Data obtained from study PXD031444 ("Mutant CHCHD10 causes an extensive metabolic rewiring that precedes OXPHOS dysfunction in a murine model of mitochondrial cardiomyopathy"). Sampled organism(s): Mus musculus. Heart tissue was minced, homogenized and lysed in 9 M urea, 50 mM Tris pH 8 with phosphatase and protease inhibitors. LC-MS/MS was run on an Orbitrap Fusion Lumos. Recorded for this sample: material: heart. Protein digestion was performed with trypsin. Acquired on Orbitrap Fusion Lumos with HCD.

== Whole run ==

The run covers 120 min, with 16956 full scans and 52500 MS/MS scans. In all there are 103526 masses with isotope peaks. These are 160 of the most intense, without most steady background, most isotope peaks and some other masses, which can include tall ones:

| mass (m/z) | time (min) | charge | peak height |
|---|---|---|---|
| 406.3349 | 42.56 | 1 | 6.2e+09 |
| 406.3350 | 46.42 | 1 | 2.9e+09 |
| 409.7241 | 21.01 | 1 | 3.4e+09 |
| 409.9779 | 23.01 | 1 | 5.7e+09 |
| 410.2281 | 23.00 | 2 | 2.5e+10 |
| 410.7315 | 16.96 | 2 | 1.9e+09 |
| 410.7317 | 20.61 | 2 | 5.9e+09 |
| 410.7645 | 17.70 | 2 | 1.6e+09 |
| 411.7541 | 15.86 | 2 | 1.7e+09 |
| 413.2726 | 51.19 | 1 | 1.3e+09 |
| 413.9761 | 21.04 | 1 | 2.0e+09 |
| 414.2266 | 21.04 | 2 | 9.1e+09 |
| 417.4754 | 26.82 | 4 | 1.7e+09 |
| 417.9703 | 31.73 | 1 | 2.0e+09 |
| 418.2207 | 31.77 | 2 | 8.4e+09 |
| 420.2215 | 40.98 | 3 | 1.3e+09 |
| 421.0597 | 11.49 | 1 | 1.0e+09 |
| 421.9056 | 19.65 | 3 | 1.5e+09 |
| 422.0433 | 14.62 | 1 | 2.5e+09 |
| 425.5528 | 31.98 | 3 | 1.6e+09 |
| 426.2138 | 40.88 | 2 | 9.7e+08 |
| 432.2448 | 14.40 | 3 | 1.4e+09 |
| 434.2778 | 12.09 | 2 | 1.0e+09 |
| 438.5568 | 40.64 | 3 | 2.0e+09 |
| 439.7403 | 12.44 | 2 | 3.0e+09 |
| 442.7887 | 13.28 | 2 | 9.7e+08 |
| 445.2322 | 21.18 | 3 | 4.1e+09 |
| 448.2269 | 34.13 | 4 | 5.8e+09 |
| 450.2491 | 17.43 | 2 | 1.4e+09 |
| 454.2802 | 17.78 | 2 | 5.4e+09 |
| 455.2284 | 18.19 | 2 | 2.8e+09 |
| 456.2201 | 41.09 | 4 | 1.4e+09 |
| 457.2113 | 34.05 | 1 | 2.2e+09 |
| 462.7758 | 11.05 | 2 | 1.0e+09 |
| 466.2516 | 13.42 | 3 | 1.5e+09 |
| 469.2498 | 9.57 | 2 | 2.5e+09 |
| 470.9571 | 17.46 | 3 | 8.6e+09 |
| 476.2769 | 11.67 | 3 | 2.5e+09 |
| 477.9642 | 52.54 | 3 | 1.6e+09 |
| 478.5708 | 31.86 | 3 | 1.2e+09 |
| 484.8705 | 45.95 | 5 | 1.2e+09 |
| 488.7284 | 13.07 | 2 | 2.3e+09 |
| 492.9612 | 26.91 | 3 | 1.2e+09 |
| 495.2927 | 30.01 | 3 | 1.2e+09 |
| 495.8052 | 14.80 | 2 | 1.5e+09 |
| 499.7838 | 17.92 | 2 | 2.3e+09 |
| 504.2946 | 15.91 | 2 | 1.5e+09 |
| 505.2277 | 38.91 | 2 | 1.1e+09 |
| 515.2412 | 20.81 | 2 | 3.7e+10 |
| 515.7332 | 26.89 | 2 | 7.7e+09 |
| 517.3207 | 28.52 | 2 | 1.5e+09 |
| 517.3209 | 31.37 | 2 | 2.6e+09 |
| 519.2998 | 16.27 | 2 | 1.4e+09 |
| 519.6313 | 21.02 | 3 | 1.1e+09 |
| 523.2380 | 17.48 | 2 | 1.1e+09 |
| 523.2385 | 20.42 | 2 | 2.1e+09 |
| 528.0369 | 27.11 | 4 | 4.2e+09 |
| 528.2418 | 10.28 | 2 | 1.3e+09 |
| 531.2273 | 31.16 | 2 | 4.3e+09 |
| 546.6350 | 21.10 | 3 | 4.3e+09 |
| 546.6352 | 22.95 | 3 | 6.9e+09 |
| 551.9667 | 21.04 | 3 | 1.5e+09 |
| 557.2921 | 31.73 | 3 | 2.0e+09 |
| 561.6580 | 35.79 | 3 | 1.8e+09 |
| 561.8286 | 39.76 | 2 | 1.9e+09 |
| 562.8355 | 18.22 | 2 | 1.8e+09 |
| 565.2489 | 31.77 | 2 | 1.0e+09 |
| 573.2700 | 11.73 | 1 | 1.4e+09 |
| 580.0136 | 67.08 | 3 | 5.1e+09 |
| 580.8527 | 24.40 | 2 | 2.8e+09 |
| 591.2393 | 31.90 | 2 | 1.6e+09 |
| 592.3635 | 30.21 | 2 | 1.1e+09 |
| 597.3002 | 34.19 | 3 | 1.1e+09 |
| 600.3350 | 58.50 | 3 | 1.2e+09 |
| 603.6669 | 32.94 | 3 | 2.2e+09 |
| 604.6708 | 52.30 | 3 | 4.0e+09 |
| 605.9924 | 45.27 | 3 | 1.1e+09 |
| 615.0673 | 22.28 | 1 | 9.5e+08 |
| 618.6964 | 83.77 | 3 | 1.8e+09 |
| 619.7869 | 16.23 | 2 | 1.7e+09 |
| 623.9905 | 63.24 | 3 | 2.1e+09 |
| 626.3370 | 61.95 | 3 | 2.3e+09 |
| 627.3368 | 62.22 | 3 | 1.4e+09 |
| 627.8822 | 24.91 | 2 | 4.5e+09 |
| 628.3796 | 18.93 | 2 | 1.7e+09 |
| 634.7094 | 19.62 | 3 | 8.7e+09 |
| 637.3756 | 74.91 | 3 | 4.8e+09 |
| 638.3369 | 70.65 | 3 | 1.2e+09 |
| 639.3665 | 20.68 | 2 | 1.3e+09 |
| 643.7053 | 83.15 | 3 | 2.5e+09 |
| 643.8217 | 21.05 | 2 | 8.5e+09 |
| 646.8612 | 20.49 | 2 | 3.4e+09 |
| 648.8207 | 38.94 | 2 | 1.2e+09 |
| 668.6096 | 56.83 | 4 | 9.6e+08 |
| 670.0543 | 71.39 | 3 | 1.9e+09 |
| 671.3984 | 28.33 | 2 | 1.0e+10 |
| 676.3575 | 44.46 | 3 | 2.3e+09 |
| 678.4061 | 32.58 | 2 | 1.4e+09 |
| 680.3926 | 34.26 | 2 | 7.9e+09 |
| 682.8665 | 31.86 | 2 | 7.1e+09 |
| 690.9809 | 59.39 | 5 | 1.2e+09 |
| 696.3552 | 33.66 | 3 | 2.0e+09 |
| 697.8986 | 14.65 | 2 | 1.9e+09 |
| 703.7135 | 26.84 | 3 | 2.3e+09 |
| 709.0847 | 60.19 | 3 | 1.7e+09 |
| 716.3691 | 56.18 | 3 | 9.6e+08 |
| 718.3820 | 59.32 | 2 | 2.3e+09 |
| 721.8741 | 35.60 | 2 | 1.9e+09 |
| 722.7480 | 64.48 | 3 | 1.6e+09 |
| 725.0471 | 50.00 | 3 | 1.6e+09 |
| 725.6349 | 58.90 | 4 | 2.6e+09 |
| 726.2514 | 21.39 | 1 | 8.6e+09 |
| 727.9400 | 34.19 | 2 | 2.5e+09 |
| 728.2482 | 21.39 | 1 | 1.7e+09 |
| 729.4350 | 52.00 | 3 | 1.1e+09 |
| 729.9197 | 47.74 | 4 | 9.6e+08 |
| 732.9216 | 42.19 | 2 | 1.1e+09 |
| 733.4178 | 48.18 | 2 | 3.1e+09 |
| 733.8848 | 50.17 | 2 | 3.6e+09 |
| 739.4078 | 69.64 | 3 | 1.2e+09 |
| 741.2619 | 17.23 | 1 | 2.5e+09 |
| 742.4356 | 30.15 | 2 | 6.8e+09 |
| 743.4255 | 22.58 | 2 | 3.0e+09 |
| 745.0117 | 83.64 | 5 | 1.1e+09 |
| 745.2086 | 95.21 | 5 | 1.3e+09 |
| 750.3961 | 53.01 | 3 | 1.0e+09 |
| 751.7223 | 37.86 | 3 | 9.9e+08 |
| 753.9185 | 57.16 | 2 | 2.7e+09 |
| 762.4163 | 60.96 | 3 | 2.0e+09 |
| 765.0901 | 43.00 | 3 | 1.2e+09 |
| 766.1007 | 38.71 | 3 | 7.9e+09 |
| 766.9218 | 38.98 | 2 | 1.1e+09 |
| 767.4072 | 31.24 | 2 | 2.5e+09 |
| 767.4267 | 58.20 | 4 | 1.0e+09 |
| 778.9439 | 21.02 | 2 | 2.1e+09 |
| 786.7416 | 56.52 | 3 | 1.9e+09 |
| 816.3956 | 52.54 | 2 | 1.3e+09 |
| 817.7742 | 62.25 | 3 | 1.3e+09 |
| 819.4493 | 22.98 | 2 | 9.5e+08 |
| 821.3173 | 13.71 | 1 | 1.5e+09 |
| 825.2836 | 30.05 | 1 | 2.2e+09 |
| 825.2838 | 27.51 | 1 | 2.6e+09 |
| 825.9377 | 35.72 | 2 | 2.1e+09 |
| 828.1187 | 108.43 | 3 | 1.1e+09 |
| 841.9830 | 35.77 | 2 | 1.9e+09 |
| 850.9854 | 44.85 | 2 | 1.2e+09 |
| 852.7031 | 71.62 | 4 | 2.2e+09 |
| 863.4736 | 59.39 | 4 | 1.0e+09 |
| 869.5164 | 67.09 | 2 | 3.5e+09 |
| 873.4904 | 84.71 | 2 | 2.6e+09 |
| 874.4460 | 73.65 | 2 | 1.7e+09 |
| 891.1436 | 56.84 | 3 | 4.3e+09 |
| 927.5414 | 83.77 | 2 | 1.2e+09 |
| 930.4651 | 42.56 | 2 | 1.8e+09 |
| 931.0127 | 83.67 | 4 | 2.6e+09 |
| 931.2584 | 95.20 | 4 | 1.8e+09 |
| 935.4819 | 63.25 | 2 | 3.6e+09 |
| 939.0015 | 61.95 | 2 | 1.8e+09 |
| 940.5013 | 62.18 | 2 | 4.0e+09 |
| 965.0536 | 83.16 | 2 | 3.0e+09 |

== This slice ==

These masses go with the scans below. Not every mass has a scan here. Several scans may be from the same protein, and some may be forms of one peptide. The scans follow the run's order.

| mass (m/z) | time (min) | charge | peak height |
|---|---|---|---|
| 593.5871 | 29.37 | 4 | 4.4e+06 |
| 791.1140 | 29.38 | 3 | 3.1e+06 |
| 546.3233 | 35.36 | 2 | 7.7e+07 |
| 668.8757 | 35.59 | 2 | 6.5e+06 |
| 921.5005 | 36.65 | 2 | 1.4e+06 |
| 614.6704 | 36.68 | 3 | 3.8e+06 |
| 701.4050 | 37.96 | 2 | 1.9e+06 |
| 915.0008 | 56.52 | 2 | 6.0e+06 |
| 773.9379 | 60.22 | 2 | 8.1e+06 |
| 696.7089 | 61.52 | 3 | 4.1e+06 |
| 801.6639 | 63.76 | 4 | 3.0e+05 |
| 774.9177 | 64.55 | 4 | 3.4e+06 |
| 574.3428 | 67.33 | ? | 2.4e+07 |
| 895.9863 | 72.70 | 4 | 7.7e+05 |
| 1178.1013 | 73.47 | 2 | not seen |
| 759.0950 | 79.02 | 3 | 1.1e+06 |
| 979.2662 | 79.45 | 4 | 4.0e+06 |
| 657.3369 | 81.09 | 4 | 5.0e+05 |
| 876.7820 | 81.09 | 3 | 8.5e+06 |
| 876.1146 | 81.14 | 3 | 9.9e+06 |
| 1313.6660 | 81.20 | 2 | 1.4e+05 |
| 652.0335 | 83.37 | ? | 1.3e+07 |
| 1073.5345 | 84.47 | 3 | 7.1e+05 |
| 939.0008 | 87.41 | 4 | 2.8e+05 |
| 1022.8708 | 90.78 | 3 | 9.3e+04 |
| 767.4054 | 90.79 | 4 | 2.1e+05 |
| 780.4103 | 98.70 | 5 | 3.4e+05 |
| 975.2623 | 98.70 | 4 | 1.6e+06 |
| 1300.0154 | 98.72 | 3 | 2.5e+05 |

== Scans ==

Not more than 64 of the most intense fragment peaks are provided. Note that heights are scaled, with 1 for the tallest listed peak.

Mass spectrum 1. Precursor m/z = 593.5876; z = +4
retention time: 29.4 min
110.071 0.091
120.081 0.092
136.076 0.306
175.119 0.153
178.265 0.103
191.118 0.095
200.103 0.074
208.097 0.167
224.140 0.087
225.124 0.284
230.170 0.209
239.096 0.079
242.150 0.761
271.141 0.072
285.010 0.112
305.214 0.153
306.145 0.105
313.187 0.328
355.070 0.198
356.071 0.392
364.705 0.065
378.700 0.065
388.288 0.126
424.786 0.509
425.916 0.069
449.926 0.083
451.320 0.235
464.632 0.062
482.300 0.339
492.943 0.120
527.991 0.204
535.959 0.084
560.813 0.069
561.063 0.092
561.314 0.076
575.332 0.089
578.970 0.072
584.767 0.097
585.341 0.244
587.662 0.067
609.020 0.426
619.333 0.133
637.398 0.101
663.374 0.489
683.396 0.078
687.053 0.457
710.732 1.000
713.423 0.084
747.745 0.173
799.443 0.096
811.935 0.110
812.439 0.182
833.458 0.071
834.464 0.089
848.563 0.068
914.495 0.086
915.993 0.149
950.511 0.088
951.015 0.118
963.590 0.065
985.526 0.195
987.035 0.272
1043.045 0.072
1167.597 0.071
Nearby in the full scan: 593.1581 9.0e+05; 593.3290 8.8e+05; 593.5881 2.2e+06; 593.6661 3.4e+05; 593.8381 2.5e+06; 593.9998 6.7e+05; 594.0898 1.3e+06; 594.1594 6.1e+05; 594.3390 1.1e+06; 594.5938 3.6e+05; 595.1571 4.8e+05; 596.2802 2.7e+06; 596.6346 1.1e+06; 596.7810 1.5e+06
Candidate: LQAAYAGDK[+304.2071]ADDIQK[+304.2071]R, very strong
From: Spectrin beta chain, non-erythrocytic 1 (Sptbn1, Q62261)
Assignments: 136.08 is immonium Y | 175.12 is y1+ | 200.10 is int. QA | 224.14 is b2-H2O+ | 225.12 is b2-NH3+ | 242.15 is b2+ | 271.14 is int. QAA | 305.21 is tag ion | 306.15 is int. AAY | 313.19 is b3+ | 424.79 is y4++ | 482.30 is y5++ | 527.99 is y8+++ | 575.33 is y7++ | 585.34 is y10+++ | 609.02 is y11+++ | 663.37 is y12+++ | 687.05 is y13+++ | 710.73 is y14+++ | 848.56 is y4+ | 963.59 is y5+

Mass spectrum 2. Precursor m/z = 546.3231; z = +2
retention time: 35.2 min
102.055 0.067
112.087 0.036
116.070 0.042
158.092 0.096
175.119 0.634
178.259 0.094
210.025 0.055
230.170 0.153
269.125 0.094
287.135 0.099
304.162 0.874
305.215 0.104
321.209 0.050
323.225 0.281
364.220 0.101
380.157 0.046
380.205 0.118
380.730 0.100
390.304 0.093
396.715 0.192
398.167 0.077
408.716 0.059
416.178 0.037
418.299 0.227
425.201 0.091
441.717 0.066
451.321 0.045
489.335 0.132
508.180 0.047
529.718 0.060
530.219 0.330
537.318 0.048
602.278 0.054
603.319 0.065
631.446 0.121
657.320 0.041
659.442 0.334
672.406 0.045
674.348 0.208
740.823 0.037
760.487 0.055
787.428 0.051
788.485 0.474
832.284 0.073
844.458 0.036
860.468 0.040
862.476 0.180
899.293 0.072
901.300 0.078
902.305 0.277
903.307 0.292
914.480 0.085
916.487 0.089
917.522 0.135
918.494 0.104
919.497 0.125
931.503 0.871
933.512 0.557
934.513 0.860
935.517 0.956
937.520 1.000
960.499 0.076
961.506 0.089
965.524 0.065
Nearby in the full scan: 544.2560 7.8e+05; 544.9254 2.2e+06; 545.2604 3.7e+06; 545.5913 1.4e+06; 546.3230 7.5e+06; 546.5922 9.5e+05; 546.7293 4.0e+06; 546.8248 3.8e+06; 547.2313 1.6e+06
Candidate: [+304.2071]-LAGIEER, moderate
From: Spectrin beta chain, non-erythrocytic 1 (Sptbn1, Q62261), if the peptide is right
Assignments: 102.06 is immonium E | 112.09 is immonium R-NH3 | 158.09 is y1-NH3+ | 175.12 is y1+ | 287.14 is y2-NH3+ | 304.16 is y2+ | 305.22 is tag ion | 390.30 is a1+ | 416.18 is y3-NH3+ | 418.30 is b1+ | 489.34 is b2+ | 537.32 is p-H2O++ | 631.45 is a4+ | 657.32 is y6-NH3+ | 659.44 is b4+ | 674.35 is y6+ | 760.49 is a5+ | 788.49 is b5+ | 917.52 is b6+

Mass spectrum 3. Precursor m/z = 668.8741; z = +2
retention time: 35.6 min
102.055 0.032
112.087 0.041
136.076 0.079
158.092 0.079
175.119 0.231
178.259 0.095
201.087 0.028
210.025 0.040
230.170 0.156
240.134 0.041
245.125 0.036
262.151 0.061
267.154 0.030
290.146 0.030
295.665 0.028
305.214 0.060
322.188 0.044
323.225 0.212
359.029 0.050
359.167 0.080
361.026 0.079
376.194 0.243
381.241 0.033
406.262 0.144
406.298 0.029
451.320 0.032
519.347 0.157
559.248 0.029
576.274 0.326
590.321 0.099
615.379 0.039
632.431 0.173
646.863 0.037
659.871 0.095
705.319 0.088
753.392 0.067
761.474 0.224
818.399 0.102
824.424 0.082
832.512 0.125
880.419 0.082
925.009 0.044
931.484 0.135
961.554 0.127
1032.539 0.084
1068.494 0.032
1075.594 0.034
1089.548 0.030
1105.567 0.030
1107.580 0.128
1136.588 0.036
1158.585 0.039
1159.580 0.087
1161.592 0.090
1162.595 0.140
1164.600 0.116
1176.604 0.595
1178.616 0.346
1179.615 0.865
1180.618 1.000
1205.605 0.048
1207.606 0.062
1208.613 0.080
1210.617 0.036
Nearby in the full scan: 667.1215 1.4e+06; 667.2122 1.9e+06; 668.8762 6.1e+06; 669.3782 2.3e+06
Candidate: [+304.2071]-TLLEAENSR, very strong
From: Nestin (Nes, Q6P5H2)
Assignments: 102.06 is immonium E | 112.09 is immonium R-NH3 | 158.09 is y1-NH3+ | 175.12 is y1+ | 245.13 is y2-NH3+ | 262.15 is y2+ | 305.21 is tag ion | 359.17 is y3-NH3+ | 376.19 is y3+ | 406.26 is b1+ | 519.35 is b2+ | 559.25 is y5-NH3+ | 576.27 is y5+ | 632.43 is b3+ | 659.87 is p-H2O++ | 705.32 is y6+ | 761.47 is b4+ | 818.40 is y7+ | 832.51 is b5+ | 931.48 is y8+ | 961.55 is b6+ | 1075.59 is b7+

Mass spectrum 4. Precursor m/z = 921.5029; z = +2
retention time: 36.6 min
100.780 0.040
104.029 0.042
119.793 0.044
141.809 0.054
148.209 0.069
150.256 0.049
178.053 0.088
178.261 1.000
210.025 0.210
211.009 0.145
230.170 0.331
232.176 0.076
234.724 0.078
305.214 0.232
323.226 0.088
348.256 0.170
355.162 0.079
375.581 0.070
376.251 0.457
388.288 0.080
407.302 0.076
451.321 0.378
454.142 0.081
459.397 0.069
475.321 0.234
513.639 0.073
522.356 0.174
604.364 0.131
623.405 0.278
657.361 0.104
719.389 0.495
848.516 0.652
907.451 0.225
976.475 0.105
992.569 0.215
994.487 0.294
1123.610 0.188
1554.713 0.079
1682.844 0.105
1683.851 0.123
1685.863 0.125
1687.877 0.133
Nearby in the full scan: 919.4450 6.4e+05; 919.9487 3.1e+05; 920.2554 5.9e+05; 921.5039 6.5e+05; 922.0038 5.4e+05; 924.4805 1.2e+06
Candidate: [+304.2071]-AVEDMGSPQTAK[+304.2071], very strong
From: Clustered mitochondria protein homolog (Cluh, Q5SW19)
Assignments: 305.21 is tag ion | 348.26 is a1+ | 376.25 is b1+ | 451.32 is y1+ | 475.32 is b2+ | 522.36 is y2+ | 604.36 is b3+ | 623.41 is y3+ | 719.39 is b4+ | 848.52 is y5+ | 907.45 is b6+ | 976.48 is b7-H2O+ | 992.57 is y7+ | 994.49 is b7+ | 1123.61 is y8+

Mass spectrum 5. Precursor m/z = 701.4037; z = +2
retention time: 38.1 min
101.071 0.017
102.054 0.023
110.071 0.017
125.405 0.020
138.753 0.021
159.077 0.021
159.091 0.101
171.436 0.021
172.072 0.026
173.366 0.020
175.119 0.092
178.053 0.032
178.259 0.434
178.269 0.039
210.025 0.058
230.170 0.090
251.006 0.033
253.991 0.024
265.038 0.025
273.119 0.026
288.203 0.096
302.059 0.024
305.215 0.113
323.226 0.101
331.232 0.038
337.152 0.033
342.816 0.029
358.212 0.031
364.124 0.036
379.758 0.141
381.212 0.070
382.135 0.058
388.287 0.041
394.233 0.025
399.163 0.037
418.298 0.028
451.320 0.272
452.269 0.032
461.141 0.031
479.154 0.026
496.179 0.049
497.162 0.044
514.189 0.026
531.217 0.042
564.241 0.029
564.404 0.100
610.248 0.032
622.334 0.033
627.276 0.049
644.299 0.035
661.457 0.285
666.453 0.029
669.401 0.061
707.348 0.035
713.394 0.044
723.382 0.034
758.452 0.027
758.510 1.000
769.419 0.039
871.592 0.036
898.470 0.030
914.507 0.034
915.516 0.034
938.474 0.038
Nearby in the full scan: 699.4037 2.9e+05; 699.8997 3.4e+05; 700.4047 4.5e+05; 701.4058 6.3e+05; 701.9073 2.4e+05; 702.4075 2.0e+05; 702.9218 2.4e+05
Candidate: NGSSANIPPLK[+304.2071], very strong
From: Clustered mitochondria protein homolog (Cluh, Q5SW19)
Assignments: 159.08 is int. SA | 172.07 is b2+ | 273.12 is int. SAN | 305.22 is tag ion | 399.16 is b5-H2O+ | 451.32 is y1+ | 514.19 is b6-NH3+ | 531.22 is b6+ | 564.40 is y2+ | 627.28 is b7-NH3+ | 644.30 is b7+ | 661.46 is y3+ | 758.51 is y4+ | 871.59 is y5+

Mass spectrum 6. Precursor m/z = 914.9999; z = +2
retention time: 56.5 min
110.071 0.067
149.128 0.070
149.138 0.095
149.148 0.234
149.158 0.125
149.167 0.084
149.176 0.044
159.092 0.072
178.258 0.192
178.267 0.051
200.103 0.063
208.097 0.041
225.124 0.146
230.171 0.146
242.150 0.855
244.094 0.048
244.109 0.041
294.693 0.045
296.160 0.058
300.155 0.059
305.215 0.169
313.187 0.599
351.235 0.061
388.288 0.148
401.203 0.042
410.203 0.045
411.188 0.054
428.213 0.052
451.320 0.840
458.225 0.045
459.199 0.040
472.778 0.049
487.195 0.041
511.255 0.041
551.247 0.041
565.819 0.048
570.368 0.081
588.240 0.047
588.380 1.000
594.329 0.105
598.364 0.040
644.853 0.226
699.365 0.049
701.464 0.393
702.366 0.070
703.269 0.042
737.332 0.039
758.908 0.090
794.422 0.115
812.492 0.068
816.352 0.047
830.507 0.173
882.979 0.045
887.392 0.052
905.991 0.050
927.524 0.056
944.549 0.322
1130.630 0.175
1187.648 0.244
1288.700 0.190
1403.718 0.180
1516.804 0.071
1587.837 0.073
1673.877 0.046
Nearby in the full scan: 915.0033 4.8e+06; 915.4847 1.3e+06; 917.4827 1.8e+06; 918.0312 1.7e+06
Candidate: LQALDTGWNELHK[+304.2071], very strong
From: Spectrin beta chain, non-erythrocytic 1 (Sptbn1, Q62261)
Assignments: 110.07 is immonium H | 159.09 is immonium W | 200.10 is int. QA | 225.12 is b2-NH3+ | 242.15 is b2+ | 244.09 is int. NE | 244.11 is int. GW | 296.16 is b3-NH3+ | 300.16 is int. ALD | 305.22 is tag ion | 313.19 is b3+ | 401.20 is int. ALDT | 428.21 is int. QALD | 451.32 is y1+ | 459.20 is int. TGWN | 487.20 is int. GWNE | 565.82 is y6++ | 570.37 is y2-H2O+ | 588.38 is y2+ | 594.33 is y7++ | 644.85 is y8++ | 699.37 is b7+ | 701.46 is y3+ | 702.37 is y9++ | 758.91 is y10++ | 794.42 is y11++ | 812.49 is y4-H2O+ | 830.51 is y4+ | 905.99 is p-H2O++ | 927.52 is y5-NH3+ | 944.55 is y5+ | 1130.63 is y6+ | 1187.65 is y7+ | 1288.70 is y8+ | 1403.72 is y9+ | 1516.80 is y10+ | 1587.84 is y11+

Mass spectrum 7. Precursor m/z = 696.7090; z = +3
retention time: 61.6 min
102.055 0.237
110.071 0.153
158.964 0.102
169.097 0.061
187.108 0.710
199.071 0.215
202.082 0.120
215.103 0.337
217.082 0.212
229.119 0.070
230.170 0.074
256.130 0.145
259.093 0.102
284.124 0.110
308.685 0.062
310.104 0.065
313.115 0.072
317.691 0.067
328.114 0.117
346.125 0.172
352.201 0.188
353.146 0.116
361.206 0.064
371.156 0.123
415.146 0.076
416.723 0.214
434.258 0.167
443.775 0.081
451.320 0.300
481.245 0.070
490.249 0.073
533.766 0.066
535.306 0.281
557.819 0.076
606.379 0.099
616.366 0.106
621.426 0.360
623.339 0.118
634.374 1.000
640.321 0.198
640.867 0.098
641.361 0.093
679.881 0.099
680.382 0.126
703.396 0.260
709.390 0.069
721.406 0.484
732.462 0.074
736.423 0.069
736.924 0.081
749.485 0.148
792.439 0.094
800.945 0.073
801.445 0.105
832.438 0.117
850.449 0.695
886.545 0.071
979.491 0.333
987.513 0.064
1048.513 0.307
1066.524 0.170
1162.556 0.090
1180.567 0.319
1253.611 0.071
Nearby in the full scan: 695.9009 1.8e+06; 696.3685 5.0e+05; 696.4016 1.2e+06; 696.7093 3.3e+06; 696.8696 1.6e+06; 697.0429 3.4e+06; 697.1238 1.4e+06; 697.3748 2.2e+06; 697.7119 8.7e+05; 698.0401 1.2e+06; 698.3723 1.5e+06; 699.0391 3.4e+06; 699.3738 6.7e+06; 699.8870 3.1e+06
Candidate: DVSSVELLMNNHQGIK[+304.2071], very strong
From: Spectrin beta chain, non-erythrocytic 1 (Sptbn1, Q62261)
Assignments: 102.06 is immonium E | 110.07 is immonium H | 187.11 is a2+ | 215.10 is b2+ | 284.12 is b3-H2O+ | 371.16 is b4-H2O+ | 443.78 is y5++ | 451.32 is y1+ | 557.82 is y7++ | 621.43 is y3+ | 623.34 is y8++ | 679.88 is y9++ | 680.38 is y9++ 13C | 732.46 is y4-NH3+ | 736.42 is y10++ | 736.92 is y10++ 13C | 749.49 is y4+ | 792.44 is y11-NH3++ | 800.95 is y11++ | 801.45 is y11++ 13C | 886.55 is y5+

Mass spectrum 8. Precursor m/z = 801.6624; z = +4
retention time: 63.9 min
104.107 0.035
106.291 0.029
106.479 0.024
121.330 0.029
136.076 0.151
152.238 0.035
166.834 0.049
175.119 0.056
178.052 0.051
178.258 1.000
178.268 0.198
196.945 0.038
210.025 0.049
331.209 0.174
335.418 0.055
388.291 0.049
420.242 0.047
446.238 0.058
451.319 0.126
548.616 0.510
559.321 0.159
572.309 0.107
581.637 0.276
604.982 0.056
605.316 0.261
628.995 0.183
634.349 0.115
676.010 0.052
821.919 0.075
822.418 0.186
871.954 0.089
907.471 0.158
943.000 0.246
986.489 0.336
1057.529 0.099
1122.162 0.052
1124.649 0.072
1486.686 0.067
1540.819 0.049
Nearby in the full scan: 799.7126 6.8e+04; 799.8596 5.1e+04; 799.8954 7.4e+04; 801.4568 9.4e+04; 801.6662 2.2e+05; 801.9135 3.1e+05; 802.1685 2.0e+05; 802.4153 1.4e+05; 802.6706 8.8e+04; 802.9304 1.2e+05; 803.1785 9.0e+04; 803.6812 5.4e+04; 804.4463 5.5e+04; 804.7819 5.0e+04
Candidate: [+304.2071]-DHYK[+304.2071]DFGGDVAAYVAPTNDLN[+0.9840]GVR, very strong
From: Clustered mitochondria protein homolog (Cluh, Q5SW19)
Assignments: 136.08 is immonium Y | 175.12 is y1+ | 331.21 is y3+ | 420.24 is b1+ | 446.24 is y4+ | 548.62 is b9+++ | 559.32 is y5+ | 581.64 is b10+++ | 605.32 is b11+++ | 629.00 is b12+++ | 634.35 is b5++ | 822.42 is b9++ | 871.95 is b10++ | 907.47 is b11++ | 986.49 is y9+ | 1057.53 is y10+

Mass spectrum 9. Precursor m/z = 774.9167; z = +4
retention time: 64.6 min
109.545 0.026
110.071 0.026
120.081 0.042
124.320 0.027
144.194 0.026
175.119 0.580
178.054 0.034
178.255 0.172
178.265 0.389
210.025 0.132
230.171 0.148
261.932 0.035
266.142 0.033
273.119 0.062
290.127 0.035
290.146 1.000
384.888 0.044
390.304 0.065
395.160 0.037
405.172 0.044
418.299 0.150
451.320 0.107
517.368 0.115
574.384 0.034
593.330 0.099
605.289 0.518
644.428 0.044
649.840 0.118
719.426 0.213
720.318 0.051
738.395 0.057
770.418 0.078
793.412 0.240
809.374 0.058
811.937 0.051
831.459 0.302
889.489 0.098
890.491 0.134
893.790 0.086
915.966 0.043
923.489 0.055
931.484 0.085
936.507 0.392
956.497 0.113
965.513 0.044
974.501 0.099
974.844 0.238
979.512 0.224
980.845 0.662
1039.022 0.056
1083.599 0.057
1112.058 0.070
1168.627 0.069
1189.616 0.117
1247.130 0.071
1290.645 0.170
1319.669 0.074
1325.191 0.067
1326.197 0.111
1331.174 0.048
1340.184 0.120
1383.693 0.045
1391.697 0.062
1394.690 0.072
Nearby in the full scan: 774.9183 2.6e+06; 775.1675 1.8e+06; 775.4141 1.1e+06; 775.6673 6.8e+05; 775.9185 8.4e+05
Candidate: [+304.2071]-LVSDGNINSDRIQEK[+304.2071]VDSIDDR, very strong
From: Spectrin beta chain, non-erythrocytic 1 (Sptbn1, Q62261)
Assignments: 175.12 is y1+ | 273.12 is y2-NH3+ | 290.15 is y2+ | 390.30 is a1+ | 405.17 is y3+ | 418.30 is b1+ | 517.37 is b2+ | 593.33 is y12+++ | 605.29 is y5+ | 719.43 is b4+ | 720.32 is y6+ | 738.40 is b11++ | 770.42 is p-H2O++++ | 793.41 is y18+++ | 831.46 is b17+++ | 889.49 is y12++ | 890.49 is b6+ | 893.79 is y21+++ | 923.49 is b14++ | 936.51 is b20+++ | 974.84 is b21+++ | 1039.02 is y15-NH3++ | 1189.62 is y18++ | 1247.13 is y19++ | 1290.65 is y20++ | 1319.67 is b10+ | 1331.17 is y21-H2O++ | 1340.18 is y21++

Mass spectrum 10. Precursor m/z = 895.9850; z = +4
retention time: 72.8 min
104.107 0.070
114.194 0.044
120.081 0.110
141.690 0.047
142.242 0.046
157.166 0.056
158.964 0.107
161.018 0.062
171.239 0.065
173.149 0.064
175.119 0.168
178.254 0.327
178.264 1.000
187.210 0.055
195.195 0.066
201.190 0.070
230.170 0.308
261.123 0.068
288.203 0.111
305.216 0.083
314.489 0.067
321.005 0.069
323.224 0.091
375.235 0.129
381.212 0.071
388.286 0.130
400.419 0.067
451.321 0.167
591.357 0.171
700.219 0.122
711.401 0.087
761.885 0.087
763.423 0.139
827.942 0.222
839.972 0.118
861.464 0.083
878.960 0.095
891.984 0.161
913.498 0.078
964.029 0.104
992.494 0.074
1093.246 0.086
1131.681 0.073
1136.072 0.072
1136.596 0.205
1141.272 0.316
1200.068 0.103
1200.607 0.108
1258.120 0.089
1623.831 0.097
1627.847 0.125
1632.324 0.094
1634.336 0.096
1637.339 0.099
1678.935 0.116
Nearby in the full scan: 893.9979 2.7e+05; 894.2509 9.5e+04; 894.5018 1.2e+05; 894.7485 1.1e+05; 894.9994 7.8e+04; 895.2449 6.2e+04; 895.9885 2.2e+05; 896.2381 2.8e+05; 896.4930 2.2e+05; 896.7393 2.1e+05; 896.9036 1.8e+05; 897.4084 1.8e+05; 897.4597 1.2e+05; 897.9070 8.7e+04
Candidate: [+304.2071]-K[+304.2071]SLEDESQETFGSLEK[+304.2071]ENLESLR, very strong
From: Nestin (Nes, Q6P5H2)
Assignments: 120.08 is immonium F | 175.12 is y1+ | 288.20 is y2+ | 305.22 is tag ion | 375.24 is y3+ | 591.36 is b5++ | 711.40 is y9++ | 763.42 is b8++ | 827.94 is b9++ | 839.97 is y12++ | 913.50 is y13++ | 964.03 is y14++ | 1200.61 is y18++ | 1258.12 is y19++ | 1678.94 is y12+

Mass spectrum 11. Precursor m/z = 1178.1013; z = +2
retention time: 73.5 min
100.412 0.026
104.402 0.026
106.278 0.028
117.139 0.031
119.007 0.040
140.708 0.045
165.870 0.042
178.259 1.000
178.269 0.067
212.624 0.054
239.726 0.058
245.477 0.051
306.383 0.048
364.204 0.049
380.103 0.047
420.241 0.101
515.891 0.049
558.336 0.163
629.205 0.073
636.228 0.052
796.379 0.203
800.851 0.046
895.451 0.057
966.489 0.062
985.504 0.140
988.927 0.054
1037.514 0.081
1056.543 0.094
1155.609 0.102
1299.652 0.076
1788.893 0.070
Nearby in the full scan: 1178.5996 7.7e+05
Candidate: [+304.2071]-DFGGDVAAYVAPTNDLNGVR, very strong
From: Clustered mitochondria protein homolog (Cluh, Q5SW19)
Assignments: 420.24 is b1+ | 558.34 is y5+ | 796.38 is b5+ | 895.45 is b6+ | 966.49 is b7+ | 985.50 is y9+ | 1037.51 is b8+ | 1056.54 is y10+ | 1155.61 is y11+ | 1299.65 is b10+ | 1788.89 is y18+

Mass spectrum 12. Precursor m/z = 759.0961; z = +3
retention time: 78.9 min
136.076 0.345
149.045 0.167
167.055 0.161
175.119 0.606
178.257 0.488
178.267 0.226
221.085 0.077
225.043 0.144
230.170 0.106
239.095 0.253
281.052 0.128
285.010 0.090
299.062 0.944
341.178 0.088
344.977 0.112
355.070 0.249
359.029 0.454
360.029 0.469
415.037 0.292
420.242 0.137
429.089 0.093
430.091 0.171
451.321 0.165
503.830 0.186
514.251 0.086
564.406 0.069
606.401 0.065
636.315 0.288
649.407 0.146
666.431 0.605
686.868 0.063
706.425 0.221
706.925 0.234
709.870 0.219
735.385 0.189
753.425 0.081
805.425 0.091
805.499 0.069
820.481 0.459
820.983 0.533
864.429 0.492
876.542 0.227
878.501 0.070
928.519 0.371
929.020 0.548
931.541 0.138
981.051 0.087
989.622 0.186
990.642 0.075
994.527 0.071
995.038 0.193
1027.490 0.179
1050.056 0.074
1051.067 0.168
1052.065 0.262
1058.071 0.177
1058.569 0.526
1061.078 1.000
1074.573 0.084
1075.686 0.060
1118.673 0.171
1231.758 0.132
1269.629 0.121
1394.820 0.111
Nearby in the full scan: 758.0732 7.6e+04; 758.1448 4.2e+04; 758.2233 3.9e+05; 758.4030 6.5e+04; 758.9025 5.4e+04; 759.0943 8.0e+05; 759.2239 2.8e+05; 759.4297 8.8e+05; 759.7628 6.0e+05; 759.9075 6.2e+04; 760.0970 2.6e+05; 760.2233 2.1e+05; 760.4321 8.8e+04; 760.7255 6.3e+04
Candidate: [+304.2071]-DTDVEYLEIARPPLALR, very strong
From: Leucine-rich glioma-inactivated protein 1 (Lgi1, Q9JIA1)
Assignments: 136.08 is immonium Y | 175.12 is y1+ | 420.24 is b1+ | 503.83 is y9++ | 636.32 is b3+ | 649.41 is y6-NH3+ | 666.43 is y6+ | 706.43 is y12++ | 706.93 is y12++ 13C | 735.39 is b4+ | 805.43 is b11++ | 805.50 is y7-NH3+ | 820.48 is y14++ | 820.98 is y14++ 13C | 864.43 is b5+ | 876.54 is y8-NH3+ | 928.52 is y16++ | 929.02 is y16++ 13C | 989.62 is y9-NH3+ | 1027.49 is b6+ | 1118.67 is y10-NH3+ | 1231.76 is y11-NH3+ | 1269.63 is b8+ | 1394.82 is y12-NH3+

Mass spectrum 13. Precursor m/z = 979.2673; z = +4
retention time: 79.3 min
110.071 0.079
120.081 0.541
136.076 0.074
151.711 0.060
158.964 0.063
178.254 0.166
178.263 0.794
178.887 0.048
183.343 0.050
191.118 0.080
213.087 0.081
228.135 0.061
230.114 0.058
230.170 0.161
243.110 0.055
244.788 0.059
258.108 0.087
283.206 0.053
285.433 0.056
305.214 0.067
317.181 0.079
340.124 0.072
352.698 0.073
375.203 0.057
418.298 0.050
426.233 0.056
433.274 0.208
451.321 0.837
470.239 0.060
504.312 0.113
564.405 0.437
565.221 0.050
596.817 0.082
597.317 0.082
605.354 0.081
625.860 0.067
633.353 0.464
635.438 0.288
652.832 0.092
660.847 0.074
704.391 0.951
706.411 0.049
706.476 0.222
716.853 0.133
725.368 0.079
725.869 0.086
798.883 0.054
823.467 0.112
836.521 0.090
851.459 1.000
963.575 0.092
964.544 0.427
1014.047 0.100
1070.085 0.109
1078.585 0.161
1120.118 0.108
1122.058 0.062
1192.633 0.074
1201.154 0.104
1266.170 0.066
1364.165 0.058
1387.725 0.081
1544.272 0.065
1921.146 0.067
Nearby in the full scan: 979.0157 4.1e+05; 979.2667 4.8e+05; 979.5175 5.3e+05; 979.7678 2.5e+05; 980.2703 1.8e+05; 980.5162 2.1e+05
Candidate: [+304.2071]-QAEAFLNNQEYVLAHTEM[+15.9949]PTTLEGAEAAIK[+304.2071], strong
From: Spectrin beta chain, non-erythrocytic 1 (Sptbn1, Q62261)
Assignments: 110.07 is immonium H | 120.08 is immonium F | 136.08 is immonium Y | 228.14 is int. LN | 230.11 is int. QE-CO | 243.11 is int. NQ | 258.11 is int. QE | 305.21 is tag ion | 375.20 is int. FLN | 433.27 is b1+ | 451.32 is y1+ | 470.24 is int. LNNQ | 504.31 is b2+ | 564.41 is y2+ | 605.35 is a3+ | 633.35 is b3+ | 635.44 is y3+ | 704.39 is b4+ | 706.48 is y4+ | 823.47 is a5+ | 851.46 is b5+ | 963.58 is y7+ | 964.54 is b6+ | 1078.59 is b7+ | 1192.63 is b8+

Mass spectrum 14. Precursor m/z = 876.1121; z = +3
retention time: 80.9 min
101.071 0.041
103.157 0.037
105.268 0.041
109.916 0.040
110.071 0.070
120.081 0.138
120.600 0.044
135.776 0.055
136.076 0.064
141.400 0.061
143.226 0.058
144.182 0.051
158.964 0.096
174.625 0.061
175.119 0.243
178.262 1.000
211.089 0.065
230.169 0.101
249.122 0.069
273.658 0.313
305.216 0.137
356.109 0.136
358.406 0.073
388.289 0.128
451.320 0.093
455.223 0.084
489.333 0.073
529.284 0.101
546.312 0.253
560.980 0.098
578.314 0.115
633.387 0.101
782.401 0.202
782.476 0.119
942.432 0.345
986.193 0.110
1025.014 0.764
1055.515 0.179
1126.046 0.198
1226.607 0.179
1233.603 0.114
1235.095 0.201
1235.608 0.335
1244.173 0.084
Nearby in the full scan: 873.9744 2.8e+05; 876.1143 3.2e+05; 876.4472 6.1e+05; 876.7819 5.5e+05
Candidate: [+304.2071]-ASDGFC[+57.0215]IAQNIELIEDSQRR, strong
From: Lymphocyte antigen 6C1 (Ly6c1, P0CW02) (or a close relative)
Assignments: 101.07 is immonium Q | 120.08 is immonium F | 175.12 is y1+ | 273.66 is y4++ | 305.22 is tag ion | 529.28 is y4-NH3+ | 546.31 is y4+ | 578.31 is b3+ | 782.40 is b5+ | 942.43 is b6+ | 1025.01 is y17++ | 1055.52 is b7+ | 1126.05 is y19++ | 1226.61 is b19++

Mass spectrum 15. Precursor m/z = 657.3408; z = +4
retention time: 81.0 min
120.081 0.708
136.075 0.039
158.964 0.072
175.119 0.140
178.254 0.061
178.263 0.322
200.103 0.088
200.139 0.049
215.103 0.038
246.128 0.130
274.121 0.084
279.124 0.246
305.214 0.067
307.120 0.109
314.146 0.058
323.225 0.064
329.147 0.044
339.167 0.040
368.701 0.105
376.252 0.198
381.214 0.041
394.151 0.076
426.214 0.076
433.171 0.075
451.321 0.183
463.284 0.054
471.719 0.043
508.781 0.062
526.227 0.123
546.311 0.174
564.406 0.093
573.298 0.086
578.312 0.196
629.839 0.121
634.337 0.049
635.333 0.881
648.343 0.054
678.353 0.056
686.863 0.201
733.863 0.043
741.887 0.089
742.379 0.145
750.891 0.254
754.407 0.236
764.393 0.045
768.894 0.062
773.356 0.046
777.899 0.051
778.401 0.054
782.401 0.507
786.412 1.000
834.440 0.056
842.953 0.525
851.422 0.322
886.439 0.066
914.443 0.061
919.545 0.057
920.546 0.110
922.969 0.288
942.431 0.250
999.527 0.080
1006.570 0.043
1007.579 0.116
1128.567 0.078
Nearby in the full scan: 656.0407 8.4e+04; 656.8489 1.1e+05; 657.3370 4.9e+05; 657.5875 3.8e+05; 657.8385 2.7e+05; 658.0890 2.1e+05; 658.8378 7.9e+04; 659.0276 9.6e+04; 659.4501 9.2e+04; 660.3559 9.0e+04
Same neutral mass as scan 14, at another charge and at about the same time. Shared peaks include that scan's b3+, b5+, b6+, y1+ and y4+.
Candidate: [+304.2071]-ASDGFC[+57.0215]IAQNIELIEDSQRR, strong
From: Lymphocyte antigen 6C1 (Ly6c1, P0CW02) (or a close relative)
Assignments: 120.08 is immonium F | 175.12 is y1+ | 200.10 is int. AQ | 246.13 is int. C[+57.0215]I-CO | 274.12 is int. C[+57.0215]I | 305.21 is tag ion | 314.15 is int. AQN | 376.25 is b1+ | 463.28 is b2+ | 508.78 is y8++ | 546.31 is y4+ | 573.30 is y9++ | 578.31 is b3+ | 629.84 is y10++ | 635.33 is b4+ | 678.35 is y11-NH3++ | 686.86 is y11++ | 741.89 is y12-H2O++ | 742.38 is y12-NH3++ | 750.89 is y12++ | 754.41 is a5+ | 764.39 is b5-H2O+ | 773.36 is y6-NH3+ | 777.90 is y13-NH3++ | 778.40 is y13-NH3++ 13C | 782.40 is b5+ | 786.41 is y13++ | 834.44 is y14-NH3++ | 842.95 is y14++ | 886.44 is y7-NH3+ | 914.44 is a6+ | 922.97 is y15++ | 942.43 is b6+ | 999.53 is y8-NH3+ | 1128.57 is y9-NH3+

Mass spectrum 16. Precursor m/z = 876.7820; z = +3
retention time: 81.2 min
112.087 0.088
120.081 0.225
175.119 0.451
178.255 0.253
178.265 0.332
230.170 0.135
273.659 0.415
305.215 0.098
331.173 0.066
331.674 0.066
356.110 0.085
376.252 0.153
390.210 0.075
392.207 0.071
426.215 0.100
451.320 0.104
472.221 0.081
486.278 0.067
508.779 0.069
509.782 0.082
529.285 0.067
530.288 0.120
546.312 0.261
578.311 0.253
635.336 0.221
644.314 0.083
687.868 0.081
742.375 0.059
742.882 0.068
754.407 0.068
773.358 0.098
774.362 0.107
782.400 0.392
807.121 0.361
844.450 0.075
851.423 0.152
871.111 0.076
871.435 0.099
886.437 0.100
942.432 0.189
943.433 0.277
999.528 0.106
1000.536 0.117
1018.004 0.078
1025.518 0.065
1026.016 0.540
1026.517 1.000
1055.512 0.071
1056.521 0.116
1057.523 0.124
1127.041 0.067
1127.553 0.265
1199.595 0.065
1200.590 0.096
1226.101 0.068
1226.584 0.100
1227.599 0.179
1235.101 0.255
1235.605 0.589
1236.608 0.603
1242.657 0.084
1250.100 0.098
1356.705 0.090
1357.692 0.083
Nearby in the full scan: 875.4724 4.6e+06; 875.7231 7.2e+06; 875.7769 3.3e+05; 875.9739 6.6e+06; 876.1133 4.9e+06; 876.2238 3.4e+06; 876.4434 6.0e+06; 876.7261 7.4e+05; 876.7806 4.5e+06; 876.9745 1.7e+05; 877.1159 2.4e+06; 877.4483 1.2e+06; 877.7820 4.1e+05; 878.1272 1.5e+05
Candidate: [+304.2071]-ASDGFC[+57.0215]IAQNIELIEDSQRR at M+2, strong
From: Lymphocyte antigen 6C1 (Ly6c1, P0CW02) (or a close relative)
Assignments: 112.09 is immonium R-NH3 | 120.08 is immonium F | 175.12 is y1+ | 273.66 is y4++ | 305.22 is tag ion | 331.17 is y5++ | 331.67 is y5++ 13C | 376.25 is b1+ | 508.78 is y8++ | 529.29 is y4-NH3+ | 530.29 is y4-NH3+ 13C | 546.31 is y4+ | 578.31 is b3+ | 635.34 is b4+ | 644.31 is y5-NH3+ | 742.38 is y12-NH3++ | 742.88 is y12-NH3++ 13C | 754.41 is a5+ | 773.36 is y6-NH3+ | 774.36 is y6-NH3+ 13C | 782.40 is b5+ | 886.44 is y7-NH3+ | 942.43 is b6+ | 943.43 is b6+ 13C | 999.53 is y8-NH3+ | 1000.54 is y8-NH3+ 13C | 1055.51 is b7+ | 1056.52 is b7+ 13C | 1057.52 is b7+ 13C2 | 1236.61 is b9-H2O+

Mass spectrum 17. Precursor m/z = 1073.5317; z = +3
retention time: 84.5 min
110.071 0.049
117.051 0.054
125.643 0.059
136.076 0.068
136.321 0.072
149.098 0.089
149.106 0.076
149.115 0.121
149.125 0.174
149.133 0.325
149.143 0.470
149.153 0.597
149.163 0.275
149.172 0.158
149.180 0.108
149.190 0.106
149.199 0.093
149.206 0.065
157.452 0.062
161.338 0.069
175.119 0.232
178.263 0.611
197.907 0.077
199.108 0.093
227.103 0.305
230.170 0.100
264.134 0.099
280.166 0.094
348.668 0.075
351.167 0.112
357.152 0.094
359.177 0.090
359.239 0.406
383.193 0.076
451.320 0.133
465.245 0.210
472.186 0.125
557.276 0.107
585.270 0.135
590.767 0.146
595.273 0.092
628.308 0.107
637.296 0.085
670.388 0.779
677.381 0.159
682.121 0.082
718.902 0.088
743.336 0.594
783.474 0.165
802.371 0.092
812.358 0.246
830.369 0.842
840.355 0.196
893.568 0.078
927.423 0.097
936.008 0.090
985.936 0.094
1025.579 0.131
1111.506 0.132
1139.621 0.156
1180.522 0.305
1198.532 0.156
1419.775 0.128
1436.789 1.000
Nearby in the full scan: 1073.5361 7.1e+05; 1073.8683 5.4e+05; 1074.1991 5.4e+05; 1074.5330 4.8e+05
Candidate: [+304.2071]-C[+57.0215]YDSPPSSPEMNIPSLNNQLPVDAIR, very strong
From: Protein PALS2 (Pals2, Q9JLB0)
Assignments: 136.08 is immonium Y | 175.12 is y1+ | 199.11 is int. PE-CO | 227.10 is int. PE | 357.15 is int. NNQ | 359.18 is int. MNI | 359.24 is y3+ | 383.19 is int. PVDA | 465.25 is b1+ | 472.19 is int. PEMN | 585.27 is int. PEMNI | 595.27 is int. PPSSPE | 628.31 is b2+ | 670.39 is y6+ | 718.90 is y13++ | 743.34 is b3+ | 783.47 is y7+ | 802.37 is a4+ | 812.36 is b4-H2O+ | 830.37 is b4+ | 927.42 is b5+ | 1025.58 is y9+ | 1111.51 is b7+ | 1139.62 is y10+ | 1180.52 is b8-H2O+ | 1198.53 is b8+ | 1436.79 is y13+

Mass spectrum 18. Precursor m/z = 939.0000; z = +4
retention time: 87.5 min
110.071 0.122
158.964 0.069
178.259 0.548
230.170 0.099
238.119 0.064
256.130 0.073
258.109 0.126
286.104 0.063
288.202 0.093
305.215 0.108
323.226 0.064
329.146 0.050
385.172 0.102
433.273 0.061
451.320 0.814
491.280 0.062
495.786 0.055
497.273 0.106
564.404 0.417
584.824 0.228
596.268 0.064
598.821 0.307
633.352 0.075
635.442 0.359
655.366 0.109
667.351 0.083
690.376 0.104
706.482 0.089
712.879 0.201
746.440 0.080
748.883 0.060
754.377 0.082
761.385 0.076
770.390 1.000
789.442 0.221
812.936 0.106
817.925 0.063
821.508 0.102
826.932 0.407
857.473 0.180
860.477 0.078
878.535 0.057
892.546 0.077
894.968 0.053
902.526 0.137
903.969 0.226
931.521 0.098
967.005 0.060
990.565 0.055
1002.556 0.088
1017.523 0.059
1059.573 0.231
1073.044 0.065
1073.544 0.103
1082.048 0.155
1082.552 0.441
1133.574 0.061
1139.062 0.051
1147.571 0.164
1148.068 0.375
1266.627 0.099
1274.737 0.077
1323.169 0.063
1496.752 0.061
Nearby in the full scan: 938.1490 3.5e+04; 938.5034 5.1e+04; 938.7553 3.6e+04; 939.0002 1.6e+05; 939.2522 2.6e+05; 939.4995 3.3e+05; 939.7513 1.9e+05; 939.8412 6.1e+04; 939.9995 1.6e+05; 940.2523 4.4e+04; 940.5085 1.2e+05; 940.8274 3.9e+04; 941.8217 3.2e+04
Candidate: [+304.2071]-QAEGVLSSQEYVLSHTEMPGTLQAADAAIK[+304.2071], very strong
From: a variant or close relative of Spectrin beta chain, non-erythrocytic 1 (Sptbn1, Q62261)
Assignments: 110.07 is immonium H | 238.12 is int. PGT-H2O | 256.13 is int. PGT | 258.11 is int. AEG | 305.22 is tag ion | 329.15 is int. AADA | 433.27 is b1+ | 451.32 is y1+ | 497.27 is int. PGTLQ | 564.40 is y2+ | 633.35 is b3+ | 635.44 is y3+ | 690.38 is b4+ | 706.48 is y4+ | 789.44 is b5+ | 821.51 is y5+ | 860.48 is y14++ | 892.55 is y6+ | 902.53 is b6+ | 967.01 is b15++ | 1017.52 is b16++ | 1059.57 is b8-NH3+ | 1073.04 is b17-H2O++ | 1073.54 is b17-NH3++ | 1082.05 is b17++ | 1139.06 is b18-NH3++ | 1147.57 is b18++ | 1148.07 is b18++ 13C | 1266.63 is b21-NH3++ | 1323.17 is b22-NH3++ | 1496.75 is b11+

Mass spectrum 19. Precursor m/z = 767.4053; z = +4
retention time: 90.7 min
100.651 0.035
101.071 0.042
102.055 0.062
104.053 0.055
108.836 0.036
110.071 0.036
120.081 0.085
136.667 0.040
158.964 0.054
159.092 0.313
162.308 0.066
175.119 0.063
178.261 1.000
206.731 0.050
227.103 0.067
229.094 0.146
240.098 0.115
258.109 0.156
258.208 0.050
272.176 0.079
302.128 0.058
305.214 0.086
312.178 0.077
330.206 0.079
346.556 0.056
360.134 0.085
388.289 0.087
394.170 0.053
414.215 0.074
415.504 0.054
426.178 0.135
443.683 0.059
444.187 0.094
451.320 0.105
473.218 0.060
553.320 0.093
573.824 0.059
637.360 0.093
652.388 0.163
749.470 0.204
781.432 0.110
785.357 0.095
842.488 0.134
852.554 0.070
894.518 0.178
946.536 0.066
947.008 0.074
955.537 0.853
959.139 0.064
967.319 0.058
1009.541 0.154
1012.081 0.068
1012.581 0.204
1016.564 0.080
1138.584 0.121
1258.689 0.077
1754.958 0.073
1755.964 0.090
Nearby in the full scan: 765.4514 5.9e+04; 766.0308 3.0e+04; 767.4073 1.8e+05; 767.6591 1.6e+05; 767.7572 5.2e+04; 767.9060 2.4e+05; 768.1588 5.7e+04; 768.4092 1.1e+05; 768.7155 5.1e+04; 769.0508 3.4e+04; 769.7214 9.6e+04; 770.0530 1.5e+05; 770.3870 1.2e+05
Candidate: EQWLNNMQIPEK[+304.2071]LEDLEVIQHR, very strong
From: Spectrin beta chain, non-erythrocytic 1 (Sptbn1, Q62261)
Assignments: 101.07 is immonium Q | 102.06 is a1+ | 104.05 is immonium M | 110.07 is immonium H | 159.09 is immonium W | 175.12 is y1+ | 227.10 is int. PE | 229.09 is int. NN | 240.10 is b2-H2O+ | 258.11 is b2+ | 305.21 is tag ion | 312.18 is y2+ | 360.13 is int. NNM | 414.22 is int. WLN | 426.18 is b3-H2O+ | 444.19 is b3+ | 473.22 is int. LNNM | 553.32 is y4+ | 637.36 is y13+++ | 652.39 is y5+ | 781.43 is y6+ | 785.36 is b6+ | 842.49 is y11++ | 894.52 is y7+ | 946.54 is y13-H2O++ | 955.54 is y13++ | 1009.54 is y8+ | 1012.08 is y14++ | 1016.56 is int. PEK[+304.2071]LED | 1138.58 is y9+

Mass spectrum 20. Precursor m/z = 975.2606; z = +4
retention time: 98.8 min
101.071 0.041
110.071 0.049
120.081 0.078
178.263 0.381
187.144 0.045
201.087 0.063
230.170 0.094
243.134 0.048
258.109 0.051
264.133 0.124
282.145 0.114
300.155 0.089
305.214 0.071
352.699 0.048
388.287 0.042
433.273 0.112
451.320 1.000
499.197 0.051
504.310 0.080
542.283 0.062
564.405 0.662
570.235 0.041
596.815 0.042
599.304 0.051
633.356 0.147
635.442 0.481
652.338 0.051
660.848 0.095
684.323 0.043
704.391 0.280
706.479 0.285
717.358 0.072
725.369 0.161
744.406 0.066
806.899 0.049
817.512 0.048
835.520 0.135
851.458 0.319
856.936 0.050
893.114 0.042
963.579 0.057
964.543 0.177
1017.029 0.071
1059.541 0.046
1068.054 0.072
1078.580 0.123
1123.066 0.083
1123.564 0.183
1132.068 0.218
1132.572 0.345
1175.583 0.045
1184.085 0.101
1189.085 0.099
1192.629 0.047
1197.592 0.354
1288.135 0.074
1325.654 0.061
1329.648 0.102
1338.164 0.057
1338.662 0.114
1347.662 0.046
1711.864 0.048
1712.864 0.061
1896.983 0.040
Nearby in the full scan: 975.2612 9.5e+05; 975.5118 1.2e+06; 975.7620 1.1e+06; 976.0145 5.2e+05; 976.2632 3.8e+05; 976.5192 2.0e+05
Relative to scan 13, this peptide measures about 16.03 Da lighter. The peaks in common include that scan's b6+, b7+, b8+, y1+, y2+, y3+, y4+ and y7+.
Candidate: [+304.2071]-QAEAFLNNQEYVLAHTEMPTTLEGAEAAIK[+304.2071], very strong
From: Spectrin beta chain, non-erythrocytic 1 (Sptbn1, Q62261)
Assignments: 101.07 is immonium Q | 110.07 is immonium H | 120.08 is immonium F | 201.09 is int. AE | 243.13 is int. LE | 258.11 is int. QE | 282.15 is int. PTT-H2O | 300.16 is int. PTT | 305.21 is tag ion | 433.27 is b1+ | 451.32 is y1+ | 499.20 is int. HTEM | 504.31 is b2+ | 542.28 is int. PTTLE | 564.41 is y2+ | 599.30 is int. PTTLEG | 633.36 is b3+ | 635.44 is y3+ | 704.39 is b4+ | 706.48 is y4+ | 817.51 is y5-H2O+ | 835.52 is y5+ | 851.46 is b5+ | 963.58 is y7+ | 964.54 is b6+ | 1017.03 is b15++ | 1078.58 is b7+ | 1123.07 is b17-H2O++ | 1123.56 is b17-NH3++ | 1132.07 is b17++ | 1132.57 is b17++ 13C | 1189.09 is b18-NH3++ | 1192.63 is b8+ | 1197.59 is b18++ | 1288.14 is b20-NH3++ | 1338.16 is b21-H2O++ | 1338.66 is b21-NH3++ | 1711.86 is b12+ | 1712.86 is b12+ 13C

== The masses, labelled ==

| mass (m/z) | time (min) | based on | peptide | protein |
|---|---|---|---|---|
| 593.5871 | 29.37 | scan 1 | LQAAYAGDK[+304.2071]ADDIQK[+304.2071]R | Sptbn1 |
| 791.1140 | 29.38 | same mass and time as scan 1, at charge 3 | LQAAYAGDK[+304.2071]ADDIQK[+304.2071]R | Sptbn1 |
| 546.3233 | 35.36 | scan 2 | [+304.2071]-LAGIEER (uncertain) | Sptbn1, if the peptide is right |
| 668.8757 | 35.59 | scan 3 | [+304.2071]-TLLEAENSR | Nes |
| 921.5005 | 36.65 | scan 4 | [+304.2071]-AVEDMGSPQTAK[+304.2071] | Cluh |
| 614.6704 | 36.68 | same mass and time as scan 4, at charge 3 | [+304.2071]-AVEDMGSPQTAK[+304.2071] | Cluh |
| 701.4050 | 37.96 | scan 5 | NGSSANIPPLK[+304.2071] | Cluh |
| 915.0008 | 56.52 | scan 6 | LQALDTGWNELHK[+304.2071] | Sptbn1 |
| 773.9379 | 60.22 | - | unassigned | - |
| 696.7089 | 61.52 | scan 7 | DVSSVELLMNNHQGIK[+304.2071] | Sptbn1 |
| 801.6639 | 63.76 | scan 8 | [+304.2071]-DHYK[+304.2071]DFGGDVAAYVAPTNDLN[+0.9840]GVR | Cluh |
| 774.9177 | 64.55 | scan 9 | [+304.2071]-LVSDGNINSDRIQEK[+304.2071]VDSIDDR | Sptbn1 |
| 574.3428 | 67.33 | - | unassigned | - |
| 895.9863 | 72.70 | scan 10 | [+304.2071]-K[+304.2071]SLEDESQETFGSLEK[+304.2071]ENLESLR | Nes |
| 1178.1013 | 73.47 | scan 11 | [+304.2071]-DFGGDVAAYVAPTNDLNGVR | Cluh |
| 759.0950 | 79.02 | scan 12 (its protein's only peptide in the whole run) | [+304.2071]-DTDVEYLEIARPPLALR | Lgi1 (rests on one peptide) |
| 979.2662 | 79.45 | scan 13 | [+304.2071]-QAEAFLNNQEYVLAHTEM[+15.9949]PTTLEGAEAAIK[+304.2071] | Sptbn1 |
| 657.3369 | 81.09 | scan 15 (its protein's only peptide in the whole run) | [+304.2071]-ASDGFC[+57.0215]IAQNIELIEDSQRR | Ly6c1 (or a close relative) (rests on one peptide) |
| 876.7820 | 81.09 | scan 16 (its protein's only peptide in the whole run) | [+304.2071]-ASDGFC[+57.0215]IAQNIELIEDSQRR at M+2 | Ly6c1 (or a close relative) (rests on one peptide) |
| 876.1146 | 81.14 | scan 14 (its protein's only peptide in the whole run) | [+304.2071]-ASDGFC[+57.0215]IAQNIELIEDSQRR | Ly6c1 (or a close relative) (rests on one peptide) |
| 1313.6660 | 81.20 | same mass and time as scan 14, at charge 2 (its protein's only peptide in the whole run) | [+304.2071]-ASDGFC[+57.0215]IAQNIELIEDSQRR | Ly6c1 (or a close relative) (rests on one peptide) |
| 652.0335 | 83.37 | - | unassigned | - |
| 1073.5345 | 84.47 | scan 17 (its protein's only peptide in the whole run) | [+304.2071]-C[+57.0215]YDSPPSSPEMNIPSLNNQLPVDAIR | Pals2 (rests on one peptide) |
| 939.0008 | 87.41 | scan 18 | [+304.2071]-QAEGVLSSQEYVLSHTEMPGTLQAADAAIK[+304.2071] | a variant or close relative of Sptbn1 |
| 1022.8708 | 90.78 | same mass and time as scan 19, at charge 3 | EQWLNNMQIPEK[+304.2071]LEDLEVIQHR | Sptbn1 |
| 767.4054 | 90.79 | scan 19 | EQWLNNMQIPEK[+304.2071]LEDLEVIQHR | Sptbn1 |
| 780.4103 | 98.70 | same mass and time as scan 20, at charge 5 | [+304.2071]-QAEAFLNNQEYVLAHTEMPTTLEGAEAAIK[+304.2071] | Sptbn1 |
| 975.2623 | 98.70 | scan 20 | [+304.2071]-QAEAFLNNQEYVLAHTEMPTTLEGAEAAIK[+304.2071] | Sptbn1 |
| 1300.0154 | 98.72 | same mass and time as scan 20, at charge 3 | [+304.2071]-QAEAFLNNQEYVLAHTEMPTTLEGAEAAIK[+304.2071] | Sptbn1 |

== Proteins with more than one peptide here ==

- Scans 1, 6, 7, 9, 13, 18, 19 and 20: 7 peptides of Spectrin beta chain, non-erythrocytic 1 (Sptbn1, Q62261) or of its close relatives. Scan 2 may belong here too.
- Scans 3 and 10: 2 peptides of Nestin (Nes, Q6P5H2). These scans cover residues 305-313 and 1009-1031 of its 1864 residues.
- Scans 4, 5, 8 and 11: 4 peptides of Clustered mitochondria protein homolog (Cluh, Q5SW19). These scans cover residues 434-457, 1216-1226 and 1294-1305 of its 1315 residues.